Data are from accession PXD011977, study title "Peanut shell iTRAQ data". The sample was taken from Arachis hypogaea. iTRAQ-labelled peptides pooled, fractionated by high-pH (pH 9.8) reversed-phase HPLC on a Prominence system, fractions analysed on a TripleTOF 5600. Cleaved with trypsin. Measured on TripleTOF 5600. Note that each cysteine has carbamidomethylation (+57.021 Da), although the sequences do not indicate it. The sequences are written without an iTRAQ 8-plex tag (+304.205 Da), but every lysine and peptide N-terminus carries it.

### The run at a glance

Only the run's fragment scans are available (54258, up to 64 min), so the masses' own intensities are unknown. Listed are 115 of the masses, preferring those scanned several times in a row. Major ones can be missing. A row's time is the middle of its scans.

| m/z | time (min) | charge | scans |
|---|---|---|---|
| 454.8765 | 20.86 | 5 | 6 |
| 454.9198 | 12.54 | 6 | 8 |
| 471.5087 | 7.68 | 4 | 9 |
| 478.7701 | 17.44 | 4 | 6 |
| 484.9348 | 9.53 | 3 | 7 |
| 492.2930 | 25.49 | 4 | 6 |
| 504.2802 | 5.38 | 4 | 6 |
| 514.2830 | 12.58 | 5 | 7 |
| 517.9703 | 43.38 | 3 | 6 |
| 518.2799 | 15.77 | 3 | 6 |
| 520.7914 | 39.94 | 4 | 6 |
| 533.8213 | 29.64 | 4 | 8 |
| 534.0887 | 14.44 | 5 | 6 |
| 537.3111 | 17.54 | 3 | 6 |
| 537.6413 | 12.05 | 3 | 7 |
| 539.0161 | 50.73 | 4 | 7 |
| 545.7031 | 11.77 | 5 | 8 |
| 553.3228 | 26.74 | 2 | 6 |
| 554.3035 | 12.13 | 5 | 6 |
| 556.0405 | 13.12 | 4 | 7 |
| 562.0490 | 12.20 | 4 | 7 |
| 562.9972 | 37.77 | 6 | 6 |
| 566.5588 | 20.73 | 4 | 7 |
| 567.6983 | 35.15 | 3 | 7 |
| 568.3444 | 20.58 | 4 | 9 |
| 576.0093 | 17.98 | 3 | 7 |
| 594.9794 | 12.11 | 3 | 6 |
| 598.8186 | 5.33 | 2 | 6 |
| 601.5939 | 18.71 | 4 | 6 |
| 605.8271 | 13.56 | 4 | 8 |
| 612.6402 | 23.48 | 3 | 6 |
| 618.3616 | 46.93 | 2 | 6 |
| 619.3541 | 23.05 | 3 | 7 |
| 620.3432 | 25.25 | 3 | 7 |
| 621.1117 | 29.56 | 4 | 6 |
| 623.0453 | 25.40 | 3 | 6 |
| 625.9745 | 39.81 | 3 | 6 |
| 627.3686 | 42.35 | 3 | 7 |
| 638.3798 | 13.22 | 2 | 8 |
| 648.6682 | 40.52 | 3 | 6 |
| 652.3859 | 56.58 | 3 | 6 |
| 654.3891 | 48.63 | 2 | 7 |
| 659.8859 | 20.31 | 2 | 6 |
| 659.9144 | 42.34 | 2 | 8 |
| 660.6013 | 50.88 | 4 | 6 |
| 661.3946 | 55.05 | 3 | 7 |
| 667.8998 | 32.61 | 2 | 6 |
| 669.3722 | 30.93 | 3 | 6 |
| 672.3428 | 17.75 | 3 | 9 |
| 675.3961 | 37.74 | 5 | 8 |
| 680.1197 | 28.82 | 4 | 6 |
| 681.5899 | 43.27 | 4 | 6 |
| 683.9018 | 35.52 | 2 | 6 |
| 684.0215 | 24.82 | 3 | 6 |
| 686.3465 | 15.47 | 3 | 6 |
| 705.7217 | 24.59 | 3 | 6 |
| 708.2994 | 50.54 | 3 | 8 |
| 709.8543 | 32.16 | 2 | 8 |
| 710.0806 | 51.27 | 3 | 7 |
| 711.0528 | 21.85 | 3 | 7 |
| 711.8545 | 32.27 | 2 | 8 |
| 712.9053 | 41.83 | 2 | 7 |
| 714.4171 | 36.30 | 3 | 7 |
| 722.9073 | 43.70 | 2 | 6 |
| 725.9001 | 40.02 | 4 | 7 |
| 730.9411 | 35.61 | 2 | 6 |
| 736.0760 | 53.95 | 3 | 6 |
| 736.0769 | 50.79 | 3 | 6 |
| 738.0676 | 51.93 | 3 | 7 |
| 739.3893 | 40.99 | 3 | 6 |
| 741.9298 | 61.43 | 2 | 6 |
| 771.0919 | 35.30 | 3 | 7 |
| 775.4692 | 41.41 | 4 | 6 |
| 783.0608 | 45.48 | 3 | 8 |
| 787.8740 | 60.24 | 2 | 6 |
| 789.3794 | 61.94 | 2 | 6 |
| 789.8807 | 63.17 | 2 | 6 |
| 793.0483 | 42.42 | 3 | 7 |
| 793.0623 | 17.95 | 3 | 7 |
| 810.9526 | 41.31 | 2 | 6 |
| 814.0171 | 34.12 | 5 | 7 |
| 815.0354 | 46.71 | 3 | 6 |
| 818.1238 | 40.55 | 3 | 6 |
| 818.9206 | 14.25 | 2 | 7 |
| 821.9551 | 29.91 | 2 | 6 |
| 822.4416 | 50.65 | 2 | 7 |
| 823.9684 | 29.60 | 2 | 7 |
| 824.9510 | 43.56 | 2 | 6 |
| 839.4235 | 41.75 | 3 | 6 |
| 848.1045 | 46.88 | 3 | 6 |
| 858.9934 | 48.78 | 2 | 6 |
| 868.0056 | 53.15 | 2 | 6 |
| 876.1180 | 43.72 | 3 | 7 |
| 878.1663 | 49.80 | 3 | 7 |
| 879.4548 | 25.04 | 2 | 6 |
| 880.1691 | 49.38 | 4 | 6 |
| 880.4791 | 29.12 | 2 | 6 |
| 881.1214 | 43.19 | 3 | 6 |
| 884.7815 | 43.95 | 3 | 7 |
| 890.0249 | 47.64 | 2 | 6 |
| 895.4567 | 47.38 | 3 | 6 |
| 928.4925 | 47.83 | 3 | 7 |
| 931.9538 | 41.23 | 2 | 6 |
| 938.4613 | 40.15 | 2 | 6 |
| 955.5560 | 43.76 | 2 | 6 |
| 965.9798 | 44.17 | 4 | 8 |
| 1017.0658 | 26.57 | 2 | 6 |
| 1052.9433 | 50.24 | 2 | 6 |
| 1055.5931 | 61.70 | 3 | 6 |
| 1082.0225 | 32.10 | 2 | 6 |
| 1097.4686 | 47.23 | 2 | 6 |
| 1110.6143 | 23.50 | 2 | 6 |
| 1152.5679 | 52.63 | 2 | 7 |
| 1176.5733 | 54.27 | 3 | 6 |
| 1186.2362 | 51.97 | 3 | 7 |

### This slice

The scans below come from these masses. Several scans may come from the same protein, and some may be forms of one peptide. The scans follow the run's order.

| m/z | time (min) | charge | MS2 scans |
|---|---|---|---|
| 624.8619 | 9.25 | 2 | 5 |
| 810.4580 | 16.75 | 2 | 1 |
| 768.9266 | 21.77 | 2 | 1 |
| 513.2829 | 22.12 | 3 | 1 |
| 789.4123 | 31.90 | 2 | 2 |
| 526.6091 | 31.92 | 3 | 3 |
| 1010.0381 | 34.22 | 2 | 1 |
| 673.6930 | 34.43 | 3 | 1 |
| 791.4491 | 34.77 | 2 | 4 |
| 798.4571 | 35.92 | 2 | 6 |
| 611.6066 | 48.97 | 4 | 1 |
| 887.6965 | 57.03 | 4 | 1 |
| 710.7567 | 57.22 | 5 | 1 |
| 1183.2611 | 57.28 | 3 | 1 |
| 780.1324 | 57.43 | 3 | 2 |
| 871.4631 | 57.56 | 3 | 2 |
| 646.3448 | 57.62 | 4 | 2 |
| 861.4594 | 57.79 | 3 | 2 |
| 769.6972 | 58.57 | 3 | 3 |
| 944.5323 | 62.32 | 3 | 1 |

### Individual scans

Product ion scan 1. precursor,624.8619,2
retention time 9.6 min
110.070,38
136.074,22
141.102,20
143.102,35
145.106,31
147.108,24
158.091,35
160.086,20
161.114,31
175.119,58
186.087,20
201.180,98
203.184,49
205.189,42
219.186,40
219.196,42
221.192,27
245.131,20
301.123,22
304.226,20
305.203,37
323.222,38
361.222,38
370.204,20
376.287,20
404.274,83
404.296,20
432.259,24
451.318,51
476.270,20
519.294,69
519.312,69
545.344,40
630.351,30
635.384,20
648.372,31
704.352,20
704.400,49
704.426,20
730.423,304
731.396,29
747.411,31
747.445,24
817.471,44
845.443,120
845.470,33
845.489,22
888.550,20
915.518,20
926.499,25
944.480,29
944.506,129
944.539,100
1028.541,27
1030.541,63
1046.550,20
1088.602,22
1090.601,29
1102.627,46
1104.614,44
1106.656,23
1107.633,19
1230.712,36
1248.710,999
Interpretation: VDGQLAVSR
Probability correct: 0.99
Source protein: protein-serine/threonine phosphatase (Ahy_B03g066170, A0A445A3G6)
Marked peaks:
- y1-NH3, 158.091
- y1, 175.119
- y3, 361.222
- a1, 376.287
- b1, 404.274
- y4, 432.259
- b2, 519.312
- y5, 545.344
- b4, 704.400
- y7, 730.423
- b5, 817.471
- y8, 845.443

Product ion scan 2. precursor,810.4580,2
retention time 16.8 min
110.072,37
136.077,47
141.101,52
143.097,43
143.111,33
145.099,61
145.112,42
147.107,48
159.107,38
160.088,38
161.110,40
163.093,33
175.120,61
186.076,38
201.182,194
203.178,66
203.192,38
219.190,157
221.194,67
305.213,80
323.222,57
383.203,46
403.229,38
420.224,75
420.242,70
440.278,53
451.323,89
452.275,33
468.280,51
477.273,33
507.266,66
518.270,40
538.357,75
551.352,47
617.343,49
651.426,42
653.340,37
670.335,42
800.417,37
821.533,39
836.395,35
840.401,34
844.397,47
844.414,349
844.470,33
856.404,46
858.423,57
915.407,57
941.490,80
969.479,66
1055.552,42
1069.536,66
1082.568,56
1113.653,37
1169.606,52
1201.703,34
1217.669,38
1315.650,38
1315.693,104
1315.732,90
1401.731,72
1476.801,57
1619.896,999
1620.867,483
Interpretation: DSYEGLISK
Probability correct: 0.90
Source protein: Acyl-activating enzyme 5, peroxisomal (Ahy_A07g032342, A0A445C6T5)
Marked peaks:
- immonium Y, 136.077
- whole tag, 305.213
- b1, 420.242
- y1, 451.323
- b2, 507.266
- y2, 538.357
- y3, 651.426
- b3, 670.335
- y5, 821.533
- b5, 856.404
- a6, 941.490
- b6, 969.479
- b7, 1082.568
- y7, 1113.653
- b8, 1169.606

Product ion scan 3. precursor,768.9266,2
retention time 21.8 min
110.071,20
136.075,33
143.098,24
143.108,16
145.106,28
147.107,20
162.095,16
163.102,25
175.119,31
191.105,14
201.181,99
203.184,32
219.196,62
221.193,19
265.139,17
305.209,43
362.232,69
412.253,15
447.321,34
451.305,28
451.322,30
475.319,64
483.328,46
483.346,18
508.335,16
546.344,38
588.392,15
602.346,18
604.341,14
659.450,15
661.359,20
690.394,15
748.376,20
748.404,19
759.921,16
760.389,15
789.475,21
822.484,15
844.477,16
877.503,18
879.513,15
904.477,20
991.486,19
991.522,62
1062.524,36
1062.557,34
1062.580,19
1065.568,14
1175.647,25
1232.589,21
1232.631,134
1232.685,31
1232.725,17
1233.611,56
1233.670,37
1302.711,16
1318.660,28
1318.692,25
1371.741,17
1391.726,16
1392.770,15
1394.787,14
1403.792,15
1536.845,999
Interpretation: GLASGVSGMAGLGR
Probability correct: 0.90
Source protein: Peptidase A1 domain-containing protein (Ahy_A06g026521, A0A445CKP1)
Marked peaks:
- y1, 175.119
- b1, 362.232
- a2, 447.321
- b2, 475.319
- y8, 748.376
- precursor-H2O(2+), 759.921
- b6, 789.475
- y10, 904.477
- y11, 991.486
- y12, 1062.524
- precursor, 1536.845

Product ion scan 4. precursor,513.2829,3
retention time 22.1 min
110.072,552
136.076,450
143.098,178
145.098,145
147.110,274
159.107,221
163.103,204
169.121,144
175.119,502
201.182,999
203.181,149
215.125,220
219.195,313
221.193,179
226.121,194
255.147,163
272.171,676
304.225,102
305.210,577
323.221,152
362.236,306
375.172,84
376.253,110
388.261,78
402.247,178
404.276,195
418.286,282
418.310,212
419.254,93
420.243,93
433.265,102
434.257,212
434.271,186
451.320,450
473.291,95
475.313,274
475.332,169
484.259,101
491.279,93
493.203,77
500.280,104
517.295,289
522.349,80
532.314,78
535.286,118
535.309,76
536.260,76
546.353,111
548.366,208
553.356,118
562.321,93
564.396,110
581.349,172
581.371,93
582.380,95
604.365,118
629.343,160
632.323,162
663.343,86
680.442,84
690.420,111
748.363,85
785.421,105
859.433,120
Interpretation: GLASGVSGMAGLGR selected as M+1
Probability correct: 0.55
Source protein: Peptidase A1 domain-containing protein (Ahy_A06g026521, A0A445CKP1), if the peptide is right
Marked peaks:
- y1, 175.119
- b1, 362.236
- y4, 402.247
- y5, 473.291
- b2, 475.313
- b3, 546.353
- b5, 690.420
- y8, 748.363

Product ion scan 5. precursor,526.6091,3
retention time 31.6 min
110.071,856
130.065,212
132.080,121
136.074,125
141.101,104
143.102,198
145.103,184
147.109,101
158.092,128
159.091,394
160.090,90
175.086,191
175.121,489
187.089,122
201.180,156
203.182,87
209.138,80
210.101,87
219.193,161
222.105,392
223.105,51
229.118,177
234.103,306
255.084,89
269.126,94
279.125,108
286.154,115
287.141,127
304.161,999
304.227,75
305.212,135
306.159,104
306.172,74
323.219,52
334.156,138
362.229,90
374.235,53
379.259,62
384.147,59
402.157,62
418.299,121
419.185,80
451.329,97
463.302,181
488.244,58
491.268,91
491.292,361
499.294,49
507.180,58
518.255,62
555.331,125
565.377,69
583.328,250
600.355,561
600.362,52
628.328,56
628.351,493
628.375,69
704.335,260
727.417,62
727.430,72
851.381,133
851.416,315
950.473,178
Interpretation: WHVFWVDER
Probability correct: 0.99
Source protein: Probable 6-phosphogluconolactonase (Ahy_B09g098674, A0A444XRV6)
Marked peaks:
- immonium H, 110.071
- y1-NH3, 158.092
- immonium W, 159.091
- y1, 175.121
- y3(2+), 210.101
- y2-H2O, 286.154
- y2, 304.161
- whole tag, 305.212
- int(FW-CO), 306.159
- int(FW), 334.156
- y3-NH3, 402.157
- y3, 419.185
- a1, 463.302
- b1, 491.292
- y4, 518.255
- a2, 600.355
- b2, 628.351
- y5, 704.335
- b3, 727.417
- y6, 851.416
- y7, 950.473

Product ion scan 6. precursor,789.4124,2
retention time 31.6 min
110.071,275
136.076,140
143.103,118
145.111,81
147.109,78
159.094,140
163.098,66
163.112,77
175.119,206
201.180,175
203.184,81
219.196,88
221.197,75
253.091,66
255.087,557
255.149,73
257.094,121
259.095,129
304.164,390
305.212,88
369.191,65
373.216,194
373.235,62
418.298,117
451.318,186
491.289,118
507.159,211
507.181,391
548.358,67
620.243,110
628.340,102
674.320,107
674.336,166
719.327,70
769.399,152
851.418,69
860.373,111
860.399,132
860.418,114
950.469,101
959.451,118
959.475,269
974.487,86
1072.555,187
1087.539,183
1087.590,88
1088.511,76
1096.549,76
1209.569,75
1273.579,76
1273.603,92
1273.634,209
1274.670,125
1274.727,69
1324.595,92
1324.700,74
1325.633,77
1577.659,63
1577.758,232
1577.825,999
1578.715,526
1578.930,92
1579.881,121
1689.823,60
The same neutral mass as scan 5, at another charge and at about the same time. The peaks in common include scan 5's b1, b2, y1, y2, y6 and y7.
Interpretation: WHVFWVDER
Probability correct: 0.98
Source protein: Probable 6-phosphogluconolactonase (Ahy_B09g098674, A0A444XRV6)
Marked peaks:
- immonium H, 110.071
- immonium W, 159.094
- y1, 175.119
- y2, 304.164
- whole tag, 305.212
- b1, 491.289
- b2, 628.340
- y6, 851.418
- y7, 950.469
- y8, 1087.539
- b7, 1274.670
- precursor, 1577.825

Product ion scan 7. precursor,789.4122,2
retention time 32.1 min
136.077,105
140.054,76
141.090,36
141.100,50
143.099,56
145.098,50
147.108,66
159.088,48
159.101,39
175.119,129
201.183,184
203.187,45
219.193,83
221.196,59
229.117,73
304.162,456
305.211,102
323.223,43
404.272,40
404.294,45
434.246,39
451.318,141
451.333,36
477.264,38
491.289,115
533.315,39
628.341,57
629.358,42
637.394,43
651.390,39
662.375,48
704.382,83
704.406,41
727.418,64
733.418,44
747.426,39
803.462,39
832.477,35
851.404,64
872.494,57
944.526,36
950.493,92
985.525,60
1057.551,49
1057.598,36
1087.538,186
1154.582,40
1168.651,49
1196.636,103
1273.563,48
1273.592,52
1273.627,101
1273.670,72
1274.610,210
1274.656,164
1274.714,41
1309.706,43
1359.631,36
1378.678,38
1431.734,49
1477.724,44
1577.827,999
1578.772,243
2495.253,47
The same precursor as scan 6. The peaks in common include that scan's b1, b2, b7, y1, y2, y6 and y8.
Interpretation: WHVFWVDER
Probability correct: 0.98
Source protein: Probable 6-phosphogluconolactonase (Ahy_B09g098674, A0A444XRV6)
Marked peaks:
- y1, 175.119
- y2, 304.162
- whole tag, 305.211
- b1, 491.289
- b2, 628.341
- b3, 727.418
- y6, 851.404
- y8, 1087.538
- b7, 1274.656

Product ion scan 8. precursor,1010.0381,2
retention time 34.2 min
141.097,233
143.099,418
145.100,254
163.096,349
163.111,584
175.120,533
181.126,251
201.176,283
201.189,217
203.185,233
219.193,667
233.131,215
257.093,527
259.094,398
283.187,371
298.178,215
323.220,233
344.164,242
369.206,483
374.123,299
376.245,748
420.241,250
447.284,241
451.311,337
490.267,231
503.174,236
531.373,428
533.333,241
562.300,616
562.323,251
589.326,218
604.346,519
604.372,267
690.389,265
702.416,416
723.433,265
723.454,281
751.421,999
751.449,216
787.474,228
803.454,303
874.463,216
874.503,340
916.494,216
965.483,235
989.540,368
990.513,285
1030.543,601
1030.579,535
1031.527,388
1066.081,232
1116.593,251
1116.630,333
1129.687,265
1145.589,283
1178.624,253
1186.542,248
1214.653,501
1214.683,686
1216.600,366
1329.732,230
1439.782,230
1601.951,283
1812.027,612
Interpretation: AADQLAN[Deamidated]GVGDIVISDR
Probability correct: 0.95
Source protein: ABC transporter domain-containing protein (Ahy_A08g039361, A0A445BWK1)
Marked peaks:
- y1, 175.120
- b1, 376.245
- b2, 447.284
- y4, 490.267
- b3, 562.323
- y5, 589.326
- y6, 702.416
- b5, 803.454
- y8, 874.463
- b6, 874.503
- b7, 989.540
- y10, 1030.543
- b9, 1145.589
- y12, 1216.600

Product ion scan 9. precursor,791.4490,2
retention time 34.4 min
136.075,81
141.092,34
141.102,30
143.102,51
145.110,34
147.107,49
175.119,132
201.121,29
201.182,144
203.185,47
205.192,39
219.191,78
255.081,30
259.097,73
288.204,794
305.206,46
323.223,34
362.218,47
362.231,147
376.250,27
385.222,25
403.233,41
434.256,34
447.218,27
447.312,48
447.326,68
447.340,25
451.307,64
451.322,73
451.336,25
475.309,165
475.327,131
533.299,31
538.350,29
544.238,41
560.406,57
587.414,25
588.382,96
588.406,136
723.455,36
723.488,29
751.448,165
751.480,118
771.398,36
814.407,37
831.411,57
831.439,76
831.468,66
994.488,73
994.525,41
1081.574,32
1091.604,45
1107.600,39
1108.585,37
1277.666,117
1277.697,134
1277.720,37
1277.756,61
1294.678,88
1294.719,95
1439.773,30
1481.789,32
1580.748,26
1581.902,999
Interpretation: GLIYPPFSN[Deamidated]IR
Probability correct: 0.99
Source protein: Malic enzyme (Ahy_A05g023259, A0A445D2W2)
Marked peaks:
- immonium Y, 136.075
- y1, 175.119
- y2, 288.204
- b1, 362.231
- y3-H2O, 385.222
- y3, 403.233
- a2, 447.326
- b2, 475.327
- int(PPFSN[Deamidated]), 544.238
- a3, 560.406
- b3, 588.406
- b4, 751.480
- y7-NH3, 814.407
- y7, 831.439
- y8, 994.488
- y9, 1107.600
- b9-NH3, 1277.666
- b9, 1294.678
- precursor, 1581.902

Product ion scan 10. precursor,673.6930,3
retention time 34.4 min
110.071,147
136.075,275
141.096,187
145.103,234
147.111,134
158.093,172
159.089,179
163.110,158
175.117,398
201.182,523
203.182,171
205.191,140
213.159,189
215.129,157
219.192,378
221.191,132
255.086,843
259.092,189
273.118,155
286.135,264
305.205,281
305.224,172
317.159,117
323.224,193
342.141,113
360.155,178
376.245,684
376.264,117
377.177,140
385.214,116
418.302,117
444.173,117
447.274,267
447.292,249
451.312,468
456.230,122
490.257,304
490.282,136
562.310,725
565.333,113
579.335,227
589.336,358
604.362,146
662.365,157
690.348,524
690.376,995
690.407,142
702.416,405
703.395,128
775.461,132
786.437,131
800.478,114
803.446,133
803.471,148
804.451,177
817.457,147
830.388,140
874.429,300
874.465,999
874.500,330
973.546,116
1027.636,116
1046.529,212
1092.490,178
The same neutral mass as scan 8, at another charge and at about the same time. The peaks in common include that scan's b3, b5, b6, y1, y4, y5, y6 and y8.
Interpretation: AADQLAN[Deamidated]GVGDIVISDR
Probability correct: 0.95
Source protein: ABC transporter domain-containing protein (Ahy_A08g039361, A0A445BWK1)
Marked peaks:
- y1-NH3, 158.093
- y1, 175.117
- int(IV), 213.159
- y2-NH3, 273.118
- y3-NH3, 360.155
- b1, 376.245
- y3, 377.177
- b2, 447.292
- y4, 490.257
- b3, 562.310
- y5, 589.336
- b4, 690.376
- y6, 702.416
- a5, 775.461
- b5-NH3, 786.437
- b5, 803.446
- y7, 817.457
- y8, 874.465
- b6, 874.500
- y9, 973.546
- b8, 1046.529

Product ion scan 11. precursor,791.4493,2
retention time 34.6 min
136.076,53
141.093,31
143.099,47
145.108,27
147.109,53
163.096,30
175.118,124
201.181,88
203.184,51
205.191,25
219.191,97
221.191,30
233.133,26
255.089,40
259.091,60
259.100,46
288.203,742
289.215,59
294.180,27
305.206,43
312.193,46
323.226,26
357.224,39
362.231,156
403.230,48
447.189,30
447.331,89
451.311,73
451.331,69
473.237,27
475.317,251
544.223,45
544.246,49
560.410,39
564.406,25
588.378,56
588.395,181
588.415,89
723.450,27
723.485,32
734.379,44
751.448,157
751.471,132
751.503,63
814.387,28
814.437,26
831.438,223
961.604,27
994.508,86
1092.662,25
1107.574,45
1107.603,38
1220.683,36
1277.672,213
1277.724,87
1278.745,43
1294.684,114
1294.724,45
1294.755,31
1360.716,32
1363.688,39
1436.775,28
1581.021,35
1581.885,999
Same precursor as scan 9 and at about the same time. Shared peaks include scan 9's b3, b4, b9, y1, y2, y3, y7 and y8.
Interpretation: GLIYPPFSN[Deamidated]IR
Probability correct: 0.99
Source protein: Malic enzyme (Ahy_A05g023259, A0A445D2W2)
Marked peaks:
- immonium Y, 136.076
- y1, 175.118
- y2, 288.203
- b1, 362.231
- y3, 403.230
- int(PFSN[Deamidated]), 447.189
- a2, 447.331
- y4-NH3, 473.237
- b2, 475.317
- a3, 560.410
- b3, 588.395
- y6, 734.379
- b4, 751.471
- y7, 831.438
- y8, 994.508
- y9, 1107.574
- y10, 1220.683
- b9-NH3, 1277.672
- b9, 1294.684
- precursor, 1581.885

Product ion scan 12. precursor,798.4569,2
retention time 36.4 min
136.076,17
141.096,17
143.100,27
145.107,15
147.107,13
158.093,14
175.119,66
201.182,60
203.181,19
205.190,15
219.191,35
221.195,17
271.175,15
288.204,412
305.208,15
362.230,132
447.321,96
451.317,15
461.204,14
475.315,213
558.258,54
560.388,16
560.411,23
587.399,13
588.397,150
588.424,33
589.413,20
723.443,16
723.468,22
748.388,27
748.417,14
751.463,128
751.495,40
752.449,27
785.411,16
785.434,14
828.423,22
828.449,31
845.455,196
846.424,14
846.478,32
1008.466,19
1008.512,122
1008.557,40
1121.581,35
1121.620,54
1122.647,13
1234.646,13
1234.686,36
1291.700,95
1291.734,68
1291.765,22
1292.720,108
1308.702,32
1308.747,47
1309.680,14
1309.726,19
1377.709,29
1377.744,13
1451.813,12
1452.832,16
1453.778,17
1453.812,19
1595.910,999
Interpretation: GLIYPPFTDIR
Probability correct: 0.99
Source protein: a variant or close relative of Malic enzyme (Ahy_A05g023259, A0A445D2W2)
Marked peaks:
- immonium Y, 136.076
- y1-NH3, 158.093
- y1, 175.119
- y2-NH3, 271.175
- y2, 288.204
- b1, 362.230
- a2, 447.321
- int(PFTD), 461.204
- b2, 475.315
- a3, 560.411
- b3, 588.397
- a4, 723.468
- y6, 748.388
- b4, 751.463
- y7-NH3, 828.423
- y7, 845.455
- y8, 1008.512
- y9, 1121.581
- y10, 1234.686
- b9, 1308.702
- precursor, 1595.910

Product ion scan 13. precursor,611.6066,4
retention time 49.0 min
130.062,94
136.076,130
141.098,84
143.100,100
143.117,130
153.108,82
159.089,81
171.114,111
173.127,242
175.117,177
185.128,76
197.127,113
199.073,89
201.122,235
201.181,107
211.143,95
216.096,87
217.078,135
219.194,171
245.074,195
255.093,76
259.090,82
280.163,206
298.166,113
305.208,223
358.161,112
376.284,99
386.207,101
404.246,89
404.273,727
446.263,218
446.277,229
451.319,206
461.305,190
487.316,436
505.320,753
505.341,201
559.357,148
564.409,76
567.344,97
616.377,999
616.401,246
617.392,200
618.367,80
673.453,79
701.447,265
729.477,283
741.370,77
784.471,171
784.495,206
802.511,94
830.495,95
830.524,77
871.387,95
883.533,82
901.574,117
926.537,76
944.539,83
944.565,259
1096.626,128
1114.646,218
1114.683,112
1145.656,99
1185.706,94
Interpretation: VTPVTVN[Deamidated]ELAGLNTLGISLAR
Probability correct: 0.70
Also possible: VTPVTVNELAGLNTLGISLAR selected as M+1 0.20
The 1 Da shift has two readings: isotope or deamidation.
Source protein: Germin-like protein (Ahy_A06g027608, A0A445CP58)
Marked peaks, assuming the first:
- int(GL-CO), 143.117
- int(GL), 171.114
- int(VT-CO), 173.127
- y1, 175.117
- int(LA), 185.128
- int(PV), 197.127
- int(VT), 201.122
- int(NT), 216.096
- int(N[Deamidated]EL), 358.161
- a1, 376.284
- b1, 404.273
- y4, 446.277
- b2-H2O, 487.316
- b2, 505.320
- y5, 559.357
- y6, 616.377
- a4, 673.453
- b4, 701.447
- b5-H2O, 784.495
- b5, 802.511
- y8, 830.495
- b6, 901.574
- y9-H2O, 926.537
- y9, 944.565
- y11-H2O, 1096.626
- y11, 1114.646
- b8, 1145.656
- y12, 1185.706

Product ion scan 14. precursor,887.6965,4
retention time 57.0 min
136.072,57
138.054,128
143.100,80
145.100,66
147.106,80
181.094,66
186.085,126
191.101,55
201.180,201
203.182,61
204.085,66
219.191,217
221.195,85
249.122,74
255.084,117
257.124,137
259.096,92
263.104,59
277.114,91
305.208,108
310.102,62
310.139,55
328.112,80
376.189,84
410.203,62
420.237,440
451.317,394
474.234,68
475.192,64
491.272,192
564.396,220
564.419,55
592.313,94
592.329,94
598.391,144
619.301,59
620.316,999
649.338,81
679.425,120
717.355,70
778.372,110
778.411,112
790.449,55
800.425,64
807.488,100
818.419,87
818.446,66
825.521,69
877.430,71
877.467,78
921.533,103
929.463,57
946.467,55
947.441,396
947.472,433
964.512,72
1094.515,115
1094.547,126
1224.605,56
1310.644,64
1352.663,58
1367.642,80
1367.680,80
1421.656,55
Interpretation: DAEPTEFEESVGQALFDLENTNQDLK
Probability correct: 0.90
Source protein: 40S ribosomal protein S7 (Ahy_B03g065849, A0A445A2S0)
Marked peaks:
- int(GQ), 186.085
- int(GQA), 257.124
- int(FD), 263.104
- b1, 420.237
- y1, 451.317
- b2, 491.272
- y2, 564.396
- a3, 592.329
- b3, 620.316
- y3, 679.425
- y4-NH3, 790.449
- y4, 807.488
- b5, 818.419
- y12(2+), 877.467
- y5, 921.533
- b6-H2O, 929.463
- b6, 947.472
- b7, 1094.547
- b10-H2O, 1421.656

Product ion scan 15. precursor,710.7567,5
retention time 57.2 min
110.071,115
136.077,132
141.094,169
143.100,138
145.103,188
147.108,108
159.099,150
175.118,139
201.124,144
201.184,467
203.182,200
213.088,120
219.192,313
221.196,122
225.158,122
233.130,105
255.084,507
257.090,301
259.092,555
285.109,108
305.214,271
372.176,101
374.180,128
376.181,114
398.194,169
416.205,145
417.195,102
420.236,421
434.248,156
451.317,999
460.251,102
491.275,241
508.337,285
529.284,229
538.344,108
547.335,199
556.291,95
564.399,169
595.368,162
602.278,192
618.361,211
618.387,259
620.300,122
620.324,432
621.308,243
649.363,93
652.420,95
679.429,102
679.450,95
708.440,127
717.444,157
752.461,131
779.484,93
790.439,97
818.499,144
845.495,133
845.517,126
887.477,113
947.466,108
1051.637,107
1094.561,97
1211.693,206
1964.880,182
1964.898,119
Interpretation: DAEPTEFEESVGQALFDLENTNQDLK selected as M+2
Probability correct: 0.55
Also possible: DAEPTEFEESVGQALFDLEN[Deamidated]TNQDLK selected as M+1 0.10; DAEPTEFEESIGQALFDLENTNTELK selected as M+1 0.10; DAEPTEFEESVGQALFDLENTN[Deamidated]QDLK selected as M+1 0.05
Source protein: 40S ribosomal protein S7 (Ahy_B03g065849, A0A445A2S0), if the peptide is right
Marked peaks, assuming the first:
- whole tag, 305.214
- b1, 420.236
- y1, 451.317
- int(QALF), 460.251
- b2, 491.275
- y2, 564.399
- b3, 620.324
- y3, 679.429
- b6, 947.466

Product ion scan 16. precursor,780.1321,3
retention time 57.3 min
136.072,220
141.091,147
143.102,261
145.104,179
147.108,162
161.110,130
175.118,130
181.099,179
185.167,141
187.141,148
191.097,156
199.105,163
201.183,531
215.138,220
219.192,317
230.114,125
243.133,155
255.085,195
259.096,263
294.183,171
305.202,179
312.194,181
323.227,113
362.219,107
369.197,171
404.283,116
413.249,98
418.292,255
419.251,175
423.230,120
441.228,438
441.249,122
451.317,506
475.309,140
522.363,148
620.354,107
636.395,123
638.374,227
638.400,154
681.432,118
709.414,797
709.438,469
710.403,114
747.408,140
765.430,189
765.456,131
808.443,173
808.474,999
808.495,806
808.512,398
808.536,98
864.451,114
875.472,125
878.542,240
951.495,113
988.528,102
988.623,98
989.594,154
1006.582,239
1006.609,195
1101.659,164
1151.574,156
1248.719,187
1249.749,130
Interpretation: LGYAVPTIELVLENAK
Probability correct: 0.99
Source protein: Peptidase A1 domain-containing protein (Ahy_A06g026521, A0A445CKP1)
Marked peaks:
- b1, 418.292
- y1, 451.317
- b2, 475.309
- y2, 522.363
- y3, 636.395
- b3, 638.374
- b4, 709.414
- y4, 765.430
- b5, 808.495
- y5, 878.542
- b7, 1006.582
- b8-H2O, 1101.659
- b9, 1248.719

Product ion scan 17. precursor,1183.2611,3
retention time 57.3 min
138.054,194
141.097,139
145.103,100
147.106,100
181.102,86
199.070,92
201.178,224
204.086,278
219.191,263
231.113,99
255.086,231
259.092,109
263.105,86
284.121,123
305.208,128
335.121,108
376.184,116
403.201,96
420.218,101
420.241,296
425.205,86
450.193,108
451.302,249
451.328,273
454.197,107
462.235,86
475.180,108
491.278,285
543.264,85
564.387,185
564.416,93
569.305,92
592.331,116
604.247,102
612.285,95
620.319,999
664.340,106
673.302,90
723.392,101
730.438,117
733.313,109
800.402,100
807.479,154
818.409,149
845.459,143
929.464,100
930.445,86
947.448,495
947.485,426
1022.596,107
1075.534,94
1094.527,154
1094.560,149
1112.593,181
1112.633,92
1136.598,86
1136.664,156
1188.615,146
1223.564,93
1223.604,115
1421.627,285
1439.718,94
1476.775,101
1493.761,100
The same neutral mass as scan 14, at another charge and at about the same time. The peaks in common include scan 14's b1, b2, b3, b5, b7 and y4.
Interpretation: DAEPTEFEESVGQALFDLENTNQDLK
Probability correct: 0.90
Source protein: 40S ribosomal protein S7 (Ahy_B03g065849, A0A445A2S0)
Marked peaks:
- whole tag, 305.208
- int(LFD), 376.184
- b1, 420.241
- b2, 491.278
- a3, 592.331
- b3, 620.319
- b5-H2O, 800.402
- y4, 807.479
- b5, 818.409
- b6-H2O, 929.464
- b6, 947.448
- y6, 1022.596
- b7, 1094.527
- y7, 1136.598
- b8, 1223.564
- b10-H2O, 1421.627
- y10-NH3, 1476.775
- y10, 1493.761

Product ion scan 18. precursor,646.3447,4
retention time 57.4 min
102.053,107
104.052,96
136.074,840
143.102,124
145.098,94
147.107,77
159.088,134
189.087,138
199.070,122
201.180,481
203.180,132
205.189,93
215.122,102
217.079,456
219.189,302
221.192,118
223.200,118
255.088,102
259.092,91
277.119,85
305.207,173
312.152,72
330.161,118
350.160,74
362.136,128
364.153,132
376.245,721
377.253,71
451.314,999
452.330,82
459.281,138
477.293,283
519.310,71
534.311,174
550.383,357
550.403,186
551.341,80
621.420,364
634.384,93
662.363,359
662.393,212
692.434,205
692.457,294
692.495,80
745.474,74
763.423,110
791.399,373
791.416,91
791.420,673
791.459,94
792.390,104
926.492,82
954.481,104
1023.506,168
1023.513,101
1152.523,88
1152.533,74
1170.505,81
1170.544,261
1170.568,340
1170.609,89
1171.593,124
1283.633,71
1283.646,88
Interpretation: ATGQEYSELLSEFMAAVK
Probability correct: 0.99
Source protein: Malic enzyme (Ahy_A05g023259, A0A445D2W2)
Marked peaks:
- immonium E, 102.053
- immonium M, 104.052
- immonium Y, 136.074
- int(SE-CO), 189.087
- int(SE-H2O), 199.070
- int(SE), 217.079
- b1, 376.245
- y1, 451.314
- b2-H2O, 459.281
- b2, 477.293
- b3, 534.311
- y2, 550.383
- y3, 621.420
- b4, 662.363
- y4, 692.457
- a5, 763.423
- b5, 791.420
- b6, 954.481
- b7-H2O, 1023.506
- b8-H2O, 1152.533
- b8, 1170.568
- b9, 1283.646

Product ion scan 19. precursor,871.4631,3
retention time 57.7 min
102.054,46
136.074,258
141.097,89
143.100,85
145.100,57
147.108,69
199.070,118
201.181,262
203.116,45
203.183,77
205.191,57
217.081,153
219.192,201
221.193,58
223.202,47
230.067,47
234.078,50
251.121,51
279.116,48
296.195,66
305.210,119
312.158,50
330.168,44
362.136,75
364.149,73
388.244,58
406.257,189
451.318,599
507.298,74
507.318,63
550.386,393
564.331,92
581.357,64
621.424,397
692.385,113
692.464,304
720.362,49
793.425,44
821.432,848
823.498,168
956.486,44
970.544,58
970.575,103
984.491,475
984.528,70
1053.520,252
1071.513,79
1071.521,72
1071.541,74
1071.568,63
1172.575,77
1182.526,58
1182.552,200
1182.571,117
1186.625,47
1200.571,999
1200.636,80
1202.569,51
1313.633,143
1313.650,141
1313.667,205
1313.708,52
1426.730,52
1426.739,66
Interpretation: TTGQEYSELLSEFMAAVK
Probability correct: 0.99
Source protein: a variant or close relative of Malic enzyme (Ahy_A05g023259, A0A445D2W2)
Marked peaks:
- immonium E, 102.054
- immonium Y, 136.074
- int(SE-H2O), 199.070
- int(SE), 217.081
- int(FM-CO), 251.121
- int(FM), 279.116
- whole tag, 305.210
- int(SEL-H2O), 312.158
- int(SEL), 330.168
- int(SEF), 364.149
- b1, 406.257
- y1, 451.318
- b2, 507.298
- y2, 550.386
- b3, 564.331
- y3, 621.424
- b4, 692.385
- y4, 692.464
- b5, 821.432
- y5, 823.498
- y6, 970.575
- b6, 984.491
- y16(2+), 1053.520
- b7, 1071.521
- a8, 1172.575
- b8-H2O, 1182.552
- y8, 1186.625
- b8, 1200.571
- b9, 1313.650
- b10, 1426.739

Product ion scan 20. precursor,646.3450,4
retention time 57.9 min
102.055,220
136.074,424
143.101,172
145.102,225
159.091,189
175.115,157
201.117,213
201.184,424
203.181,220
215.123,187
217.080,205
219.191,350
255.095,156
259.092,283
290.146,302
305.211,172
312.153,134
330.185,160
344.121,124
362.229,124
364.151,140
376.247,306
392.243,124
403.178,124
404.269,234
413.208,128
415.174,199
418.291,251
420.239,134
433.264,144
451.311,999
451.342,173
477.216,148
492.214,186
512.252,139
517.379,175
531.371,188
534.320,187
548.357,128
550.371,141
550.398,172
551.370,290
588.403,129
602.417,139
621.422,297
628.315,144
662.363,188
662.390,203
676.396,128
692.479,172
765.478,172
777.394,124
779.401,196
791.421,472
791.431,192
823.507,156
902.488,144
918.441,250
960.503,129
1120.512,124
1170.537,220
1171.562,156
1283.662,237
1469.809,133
Same precursor as scan 18. The peaks in common include that scan's b1, b3, b5, b9, y1 and y3.
Interpretation: ATGQEYSELLSEFMAAVK
Probability correct: 0.99
Source protein: Malic enzyme (Ahy_A05g023259, A0A445D2W2)
Marked peaks:
- immonium E, 102.055
- immonium Y, 136.074
- whole tag, 305.211
- int(SEF), 364.151
- b1, 376.247
- y1, 451.311
- b3, 534.320
- y2, 550.398
- y3, 621.422
- b4, 662.390
- b5, 791.421
- y5, 823.507
- b8, 1170.537
- b9, 1283.662

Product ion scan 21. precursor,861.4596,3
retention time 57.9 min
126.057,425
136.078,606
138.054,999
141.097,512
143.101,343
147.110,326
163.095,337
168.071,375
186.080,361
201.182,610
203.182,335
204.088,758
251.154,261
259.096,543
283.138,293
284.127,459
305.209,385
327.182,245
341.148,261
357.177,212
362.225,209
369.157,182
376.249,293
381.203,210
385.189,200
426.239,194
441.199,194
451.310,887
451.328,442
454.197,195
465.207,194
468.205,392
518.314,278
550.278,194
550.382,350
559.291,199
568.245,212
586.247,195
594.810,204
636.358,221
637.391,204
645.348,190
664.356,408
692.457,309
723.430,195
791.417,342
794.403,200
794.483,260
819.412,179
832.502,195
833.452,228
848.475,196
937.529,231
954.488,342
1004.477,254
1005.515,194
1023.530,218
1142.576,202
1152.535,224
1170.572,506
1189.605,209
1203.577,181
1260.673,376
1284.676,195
The same neutral mass as scan 20, in a different charge state and at about the same time. The peaks in common include that scan's b1, b5 and y1.
Interpretation: ATGQEYSELLSEFMAAVK
Probability correct: 0.90
Source protein: Malic enzyme (Ahy_A05g023259, A0A445D2W2)
Marked peaks:
- immonium Y, 136.078
- whole tag, 305.209
- b1, 376.249
- y1, 451.310
- y2, 550.382
- b4-NH3, 645.348
- y4, 692.457
- b5, 791.417
- b6, 954.488
- b8-H2O, 1152.535
- b8, 1170.572

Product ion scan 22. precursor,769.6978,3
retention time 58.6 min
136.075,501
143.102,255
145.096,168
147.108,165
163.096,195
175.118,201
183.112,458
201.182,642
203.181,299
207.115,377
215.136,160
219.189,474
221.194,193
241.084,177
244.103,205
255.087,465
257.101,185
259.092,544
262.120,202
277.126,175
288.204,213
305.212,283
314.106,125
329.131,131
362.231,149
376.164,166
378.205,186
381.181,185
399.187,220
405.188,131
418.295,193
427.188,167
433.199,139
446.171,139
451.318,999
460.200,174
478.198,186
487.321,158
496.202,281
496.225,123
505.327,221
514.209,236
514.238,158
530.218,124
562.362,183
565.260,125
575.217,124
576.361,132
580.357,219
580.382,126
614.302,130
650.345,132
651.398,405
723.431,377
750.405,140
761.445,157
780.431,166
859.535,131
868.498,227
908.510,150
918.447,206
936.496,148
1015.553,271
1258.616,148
Interpretation: not identified

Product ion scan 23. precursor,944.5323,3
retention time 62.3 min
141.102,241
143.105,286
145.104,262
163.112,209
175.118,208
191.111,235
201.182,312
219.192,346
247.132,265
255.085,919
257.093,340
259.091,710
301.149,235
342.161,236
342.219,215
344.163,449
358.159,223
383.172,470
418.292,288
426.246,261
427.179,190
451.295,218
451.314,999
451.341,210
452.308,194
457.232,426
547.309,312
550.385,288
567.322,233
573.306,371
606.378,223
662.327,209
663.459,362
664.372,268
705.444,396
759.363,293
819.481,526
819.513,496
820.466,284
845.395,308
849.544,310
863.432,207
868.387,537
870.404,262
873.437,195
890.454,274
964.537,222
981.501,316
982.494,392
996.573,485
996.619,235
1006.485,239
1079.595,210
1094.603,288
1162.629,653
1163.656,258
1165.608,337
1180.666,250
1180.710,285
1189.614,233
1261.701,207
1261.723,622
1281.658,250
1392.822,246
Interpretation: ISTVNPYTVLEDSIFNALVK
Probability correct: 0.99
Source protein: Peptidase A1 domain-containing protein (Ahy_A06g026521, A0A445CKP1)
Marked peaks:
- int(LED), 358.159
- b1, 418.292
- y1, 451.314
- y2, 550.385
- b3, 606.378
- y3, 663.459
- b4, 705.444
- b5, 819.481
- b7, 1079.595
- b8-H2O, 1162.629
- b8, 1180.666
- b9-H2O, 1261.701
- b10, 1392.822

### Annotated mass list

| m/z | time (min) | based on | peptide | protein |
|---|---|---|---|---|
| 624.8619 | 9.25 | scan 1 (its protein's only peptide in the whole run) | VDGQLAVSR | protein-serine/threonine phosphatase (A0A445A3G6) (rests on one peptide) |
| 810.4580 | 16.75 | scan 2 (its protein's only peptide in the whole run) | DSYEGLISK | Acyl-activating enzyme 5, peroxisomal (A0A445C6T5) (rests on one peptide) |
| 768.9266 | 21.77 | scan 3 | GLASGVSGMAGLGR | Peptidase A1 domain-containing protein (A0A445CKP1) |
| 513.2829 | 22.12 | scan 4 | GLASGVSGMAGLGR selected as M+1 (uncertain) | Peptidase A1 domain-containing protein (A0A445CKP1), if the peptide is right |
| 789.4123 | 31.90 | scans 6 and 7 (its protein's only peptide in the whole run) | WHVFWVDER | Probable 6-phosphogluconolactonase (A0A444XRV6) (rests on one peptide) |
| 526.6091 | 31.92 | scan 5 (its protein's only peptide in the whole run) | WHVFWVDER | Probable 6-phosphogluconolactonase (A0A444XRV6) (rests on one peptide) |
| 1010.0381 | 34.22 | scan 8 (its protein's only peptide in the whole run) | AADQLAN[Deamidated]GVGDIVISDR | ABC transporter domain-containing protein (A0A445BWK1) (rests on one peptide) |
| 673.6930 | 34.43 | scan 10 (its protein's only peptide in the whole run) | AADQLAN[Deamidated]GVGDIVISDR | ABC transporter domain-containing protein (A0A445BWK1) (rests on one peptide) |
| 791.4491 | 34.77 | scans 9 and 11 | GLIYPPFSN[Deamidated]IR | Malic enzyme (A0A445D2W2) |
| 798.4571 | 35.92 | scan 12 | GLIYPPFTDIR | a variant or close relative of Malic enzyme (A0A445D2W2) |
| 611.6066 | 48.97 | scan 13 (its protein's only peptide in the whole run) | VTPVTVN[Deamidated]ELAGLNTLGISLAR (uncertain) | Germin-like protein (A0A445CP58) (rests on one peptide) |
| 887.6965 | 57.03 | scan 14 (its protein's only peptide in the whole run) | DAEPTEFEESVGQALFDLENTNQDLK | 40S ribosomal protein S7 (A0A445A2S0) (rests on one peptide) |
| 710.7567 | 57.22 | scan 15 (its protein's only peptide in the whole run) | DAEPTEFEESVGQALFDLENTNQDLK selected as M+2 (uncertain) | 40S ribosomal protein S7 (A0A445A2S0), if the peptide is right (rests on one peptide) |
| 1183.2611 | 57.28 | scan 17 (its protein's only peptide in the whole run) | DAEPTEFEESVGQALFDLENTNQDLK | 40S ribosomal protein S7 (A0A445A2S0) (rests on one peptide) |
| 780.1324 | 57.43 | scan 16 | LGYAVPTIELVLENAK | Peptidase A1 domain-containing protein (A0A445CKP1) |
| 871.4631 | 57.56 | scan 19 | TTGQEYSELLSEFMAAVK | a variant or close relative of Malic enzyme (A0A445D2W2) |
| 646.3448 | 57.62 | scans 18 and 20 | ATGQEYSELLSEFMAAVK | Malic enzyme (A0A445D2W2) |
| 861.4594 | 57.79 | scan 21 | ATGQEYSELLSEFMAAVK | Malic enzyme (A0A445D2W2) |
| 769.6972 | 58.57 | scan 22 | unknown | - |
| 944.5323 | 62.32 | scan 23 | ISTVNPYTVLEDSIFNALVK | Peptidase A1 domain-containing protein (A0A445CKP1) |

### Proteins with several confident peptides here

- Scans 3, 16 and 23: 3 peptides of Peptidase A1 domain-containing protein (Ahy_A06g026521, A0A445CKP1). These scans cover residues 169-182, 290-309 and 343-358 of its 435 residues. Scan 4 may belong here too.
- Scans 9, 11, 12, 18, 19, 20 and 21: 4 peptides of Malic enzyme (Ahy_A05g023259, A0A445D2W2) or of its close relatives.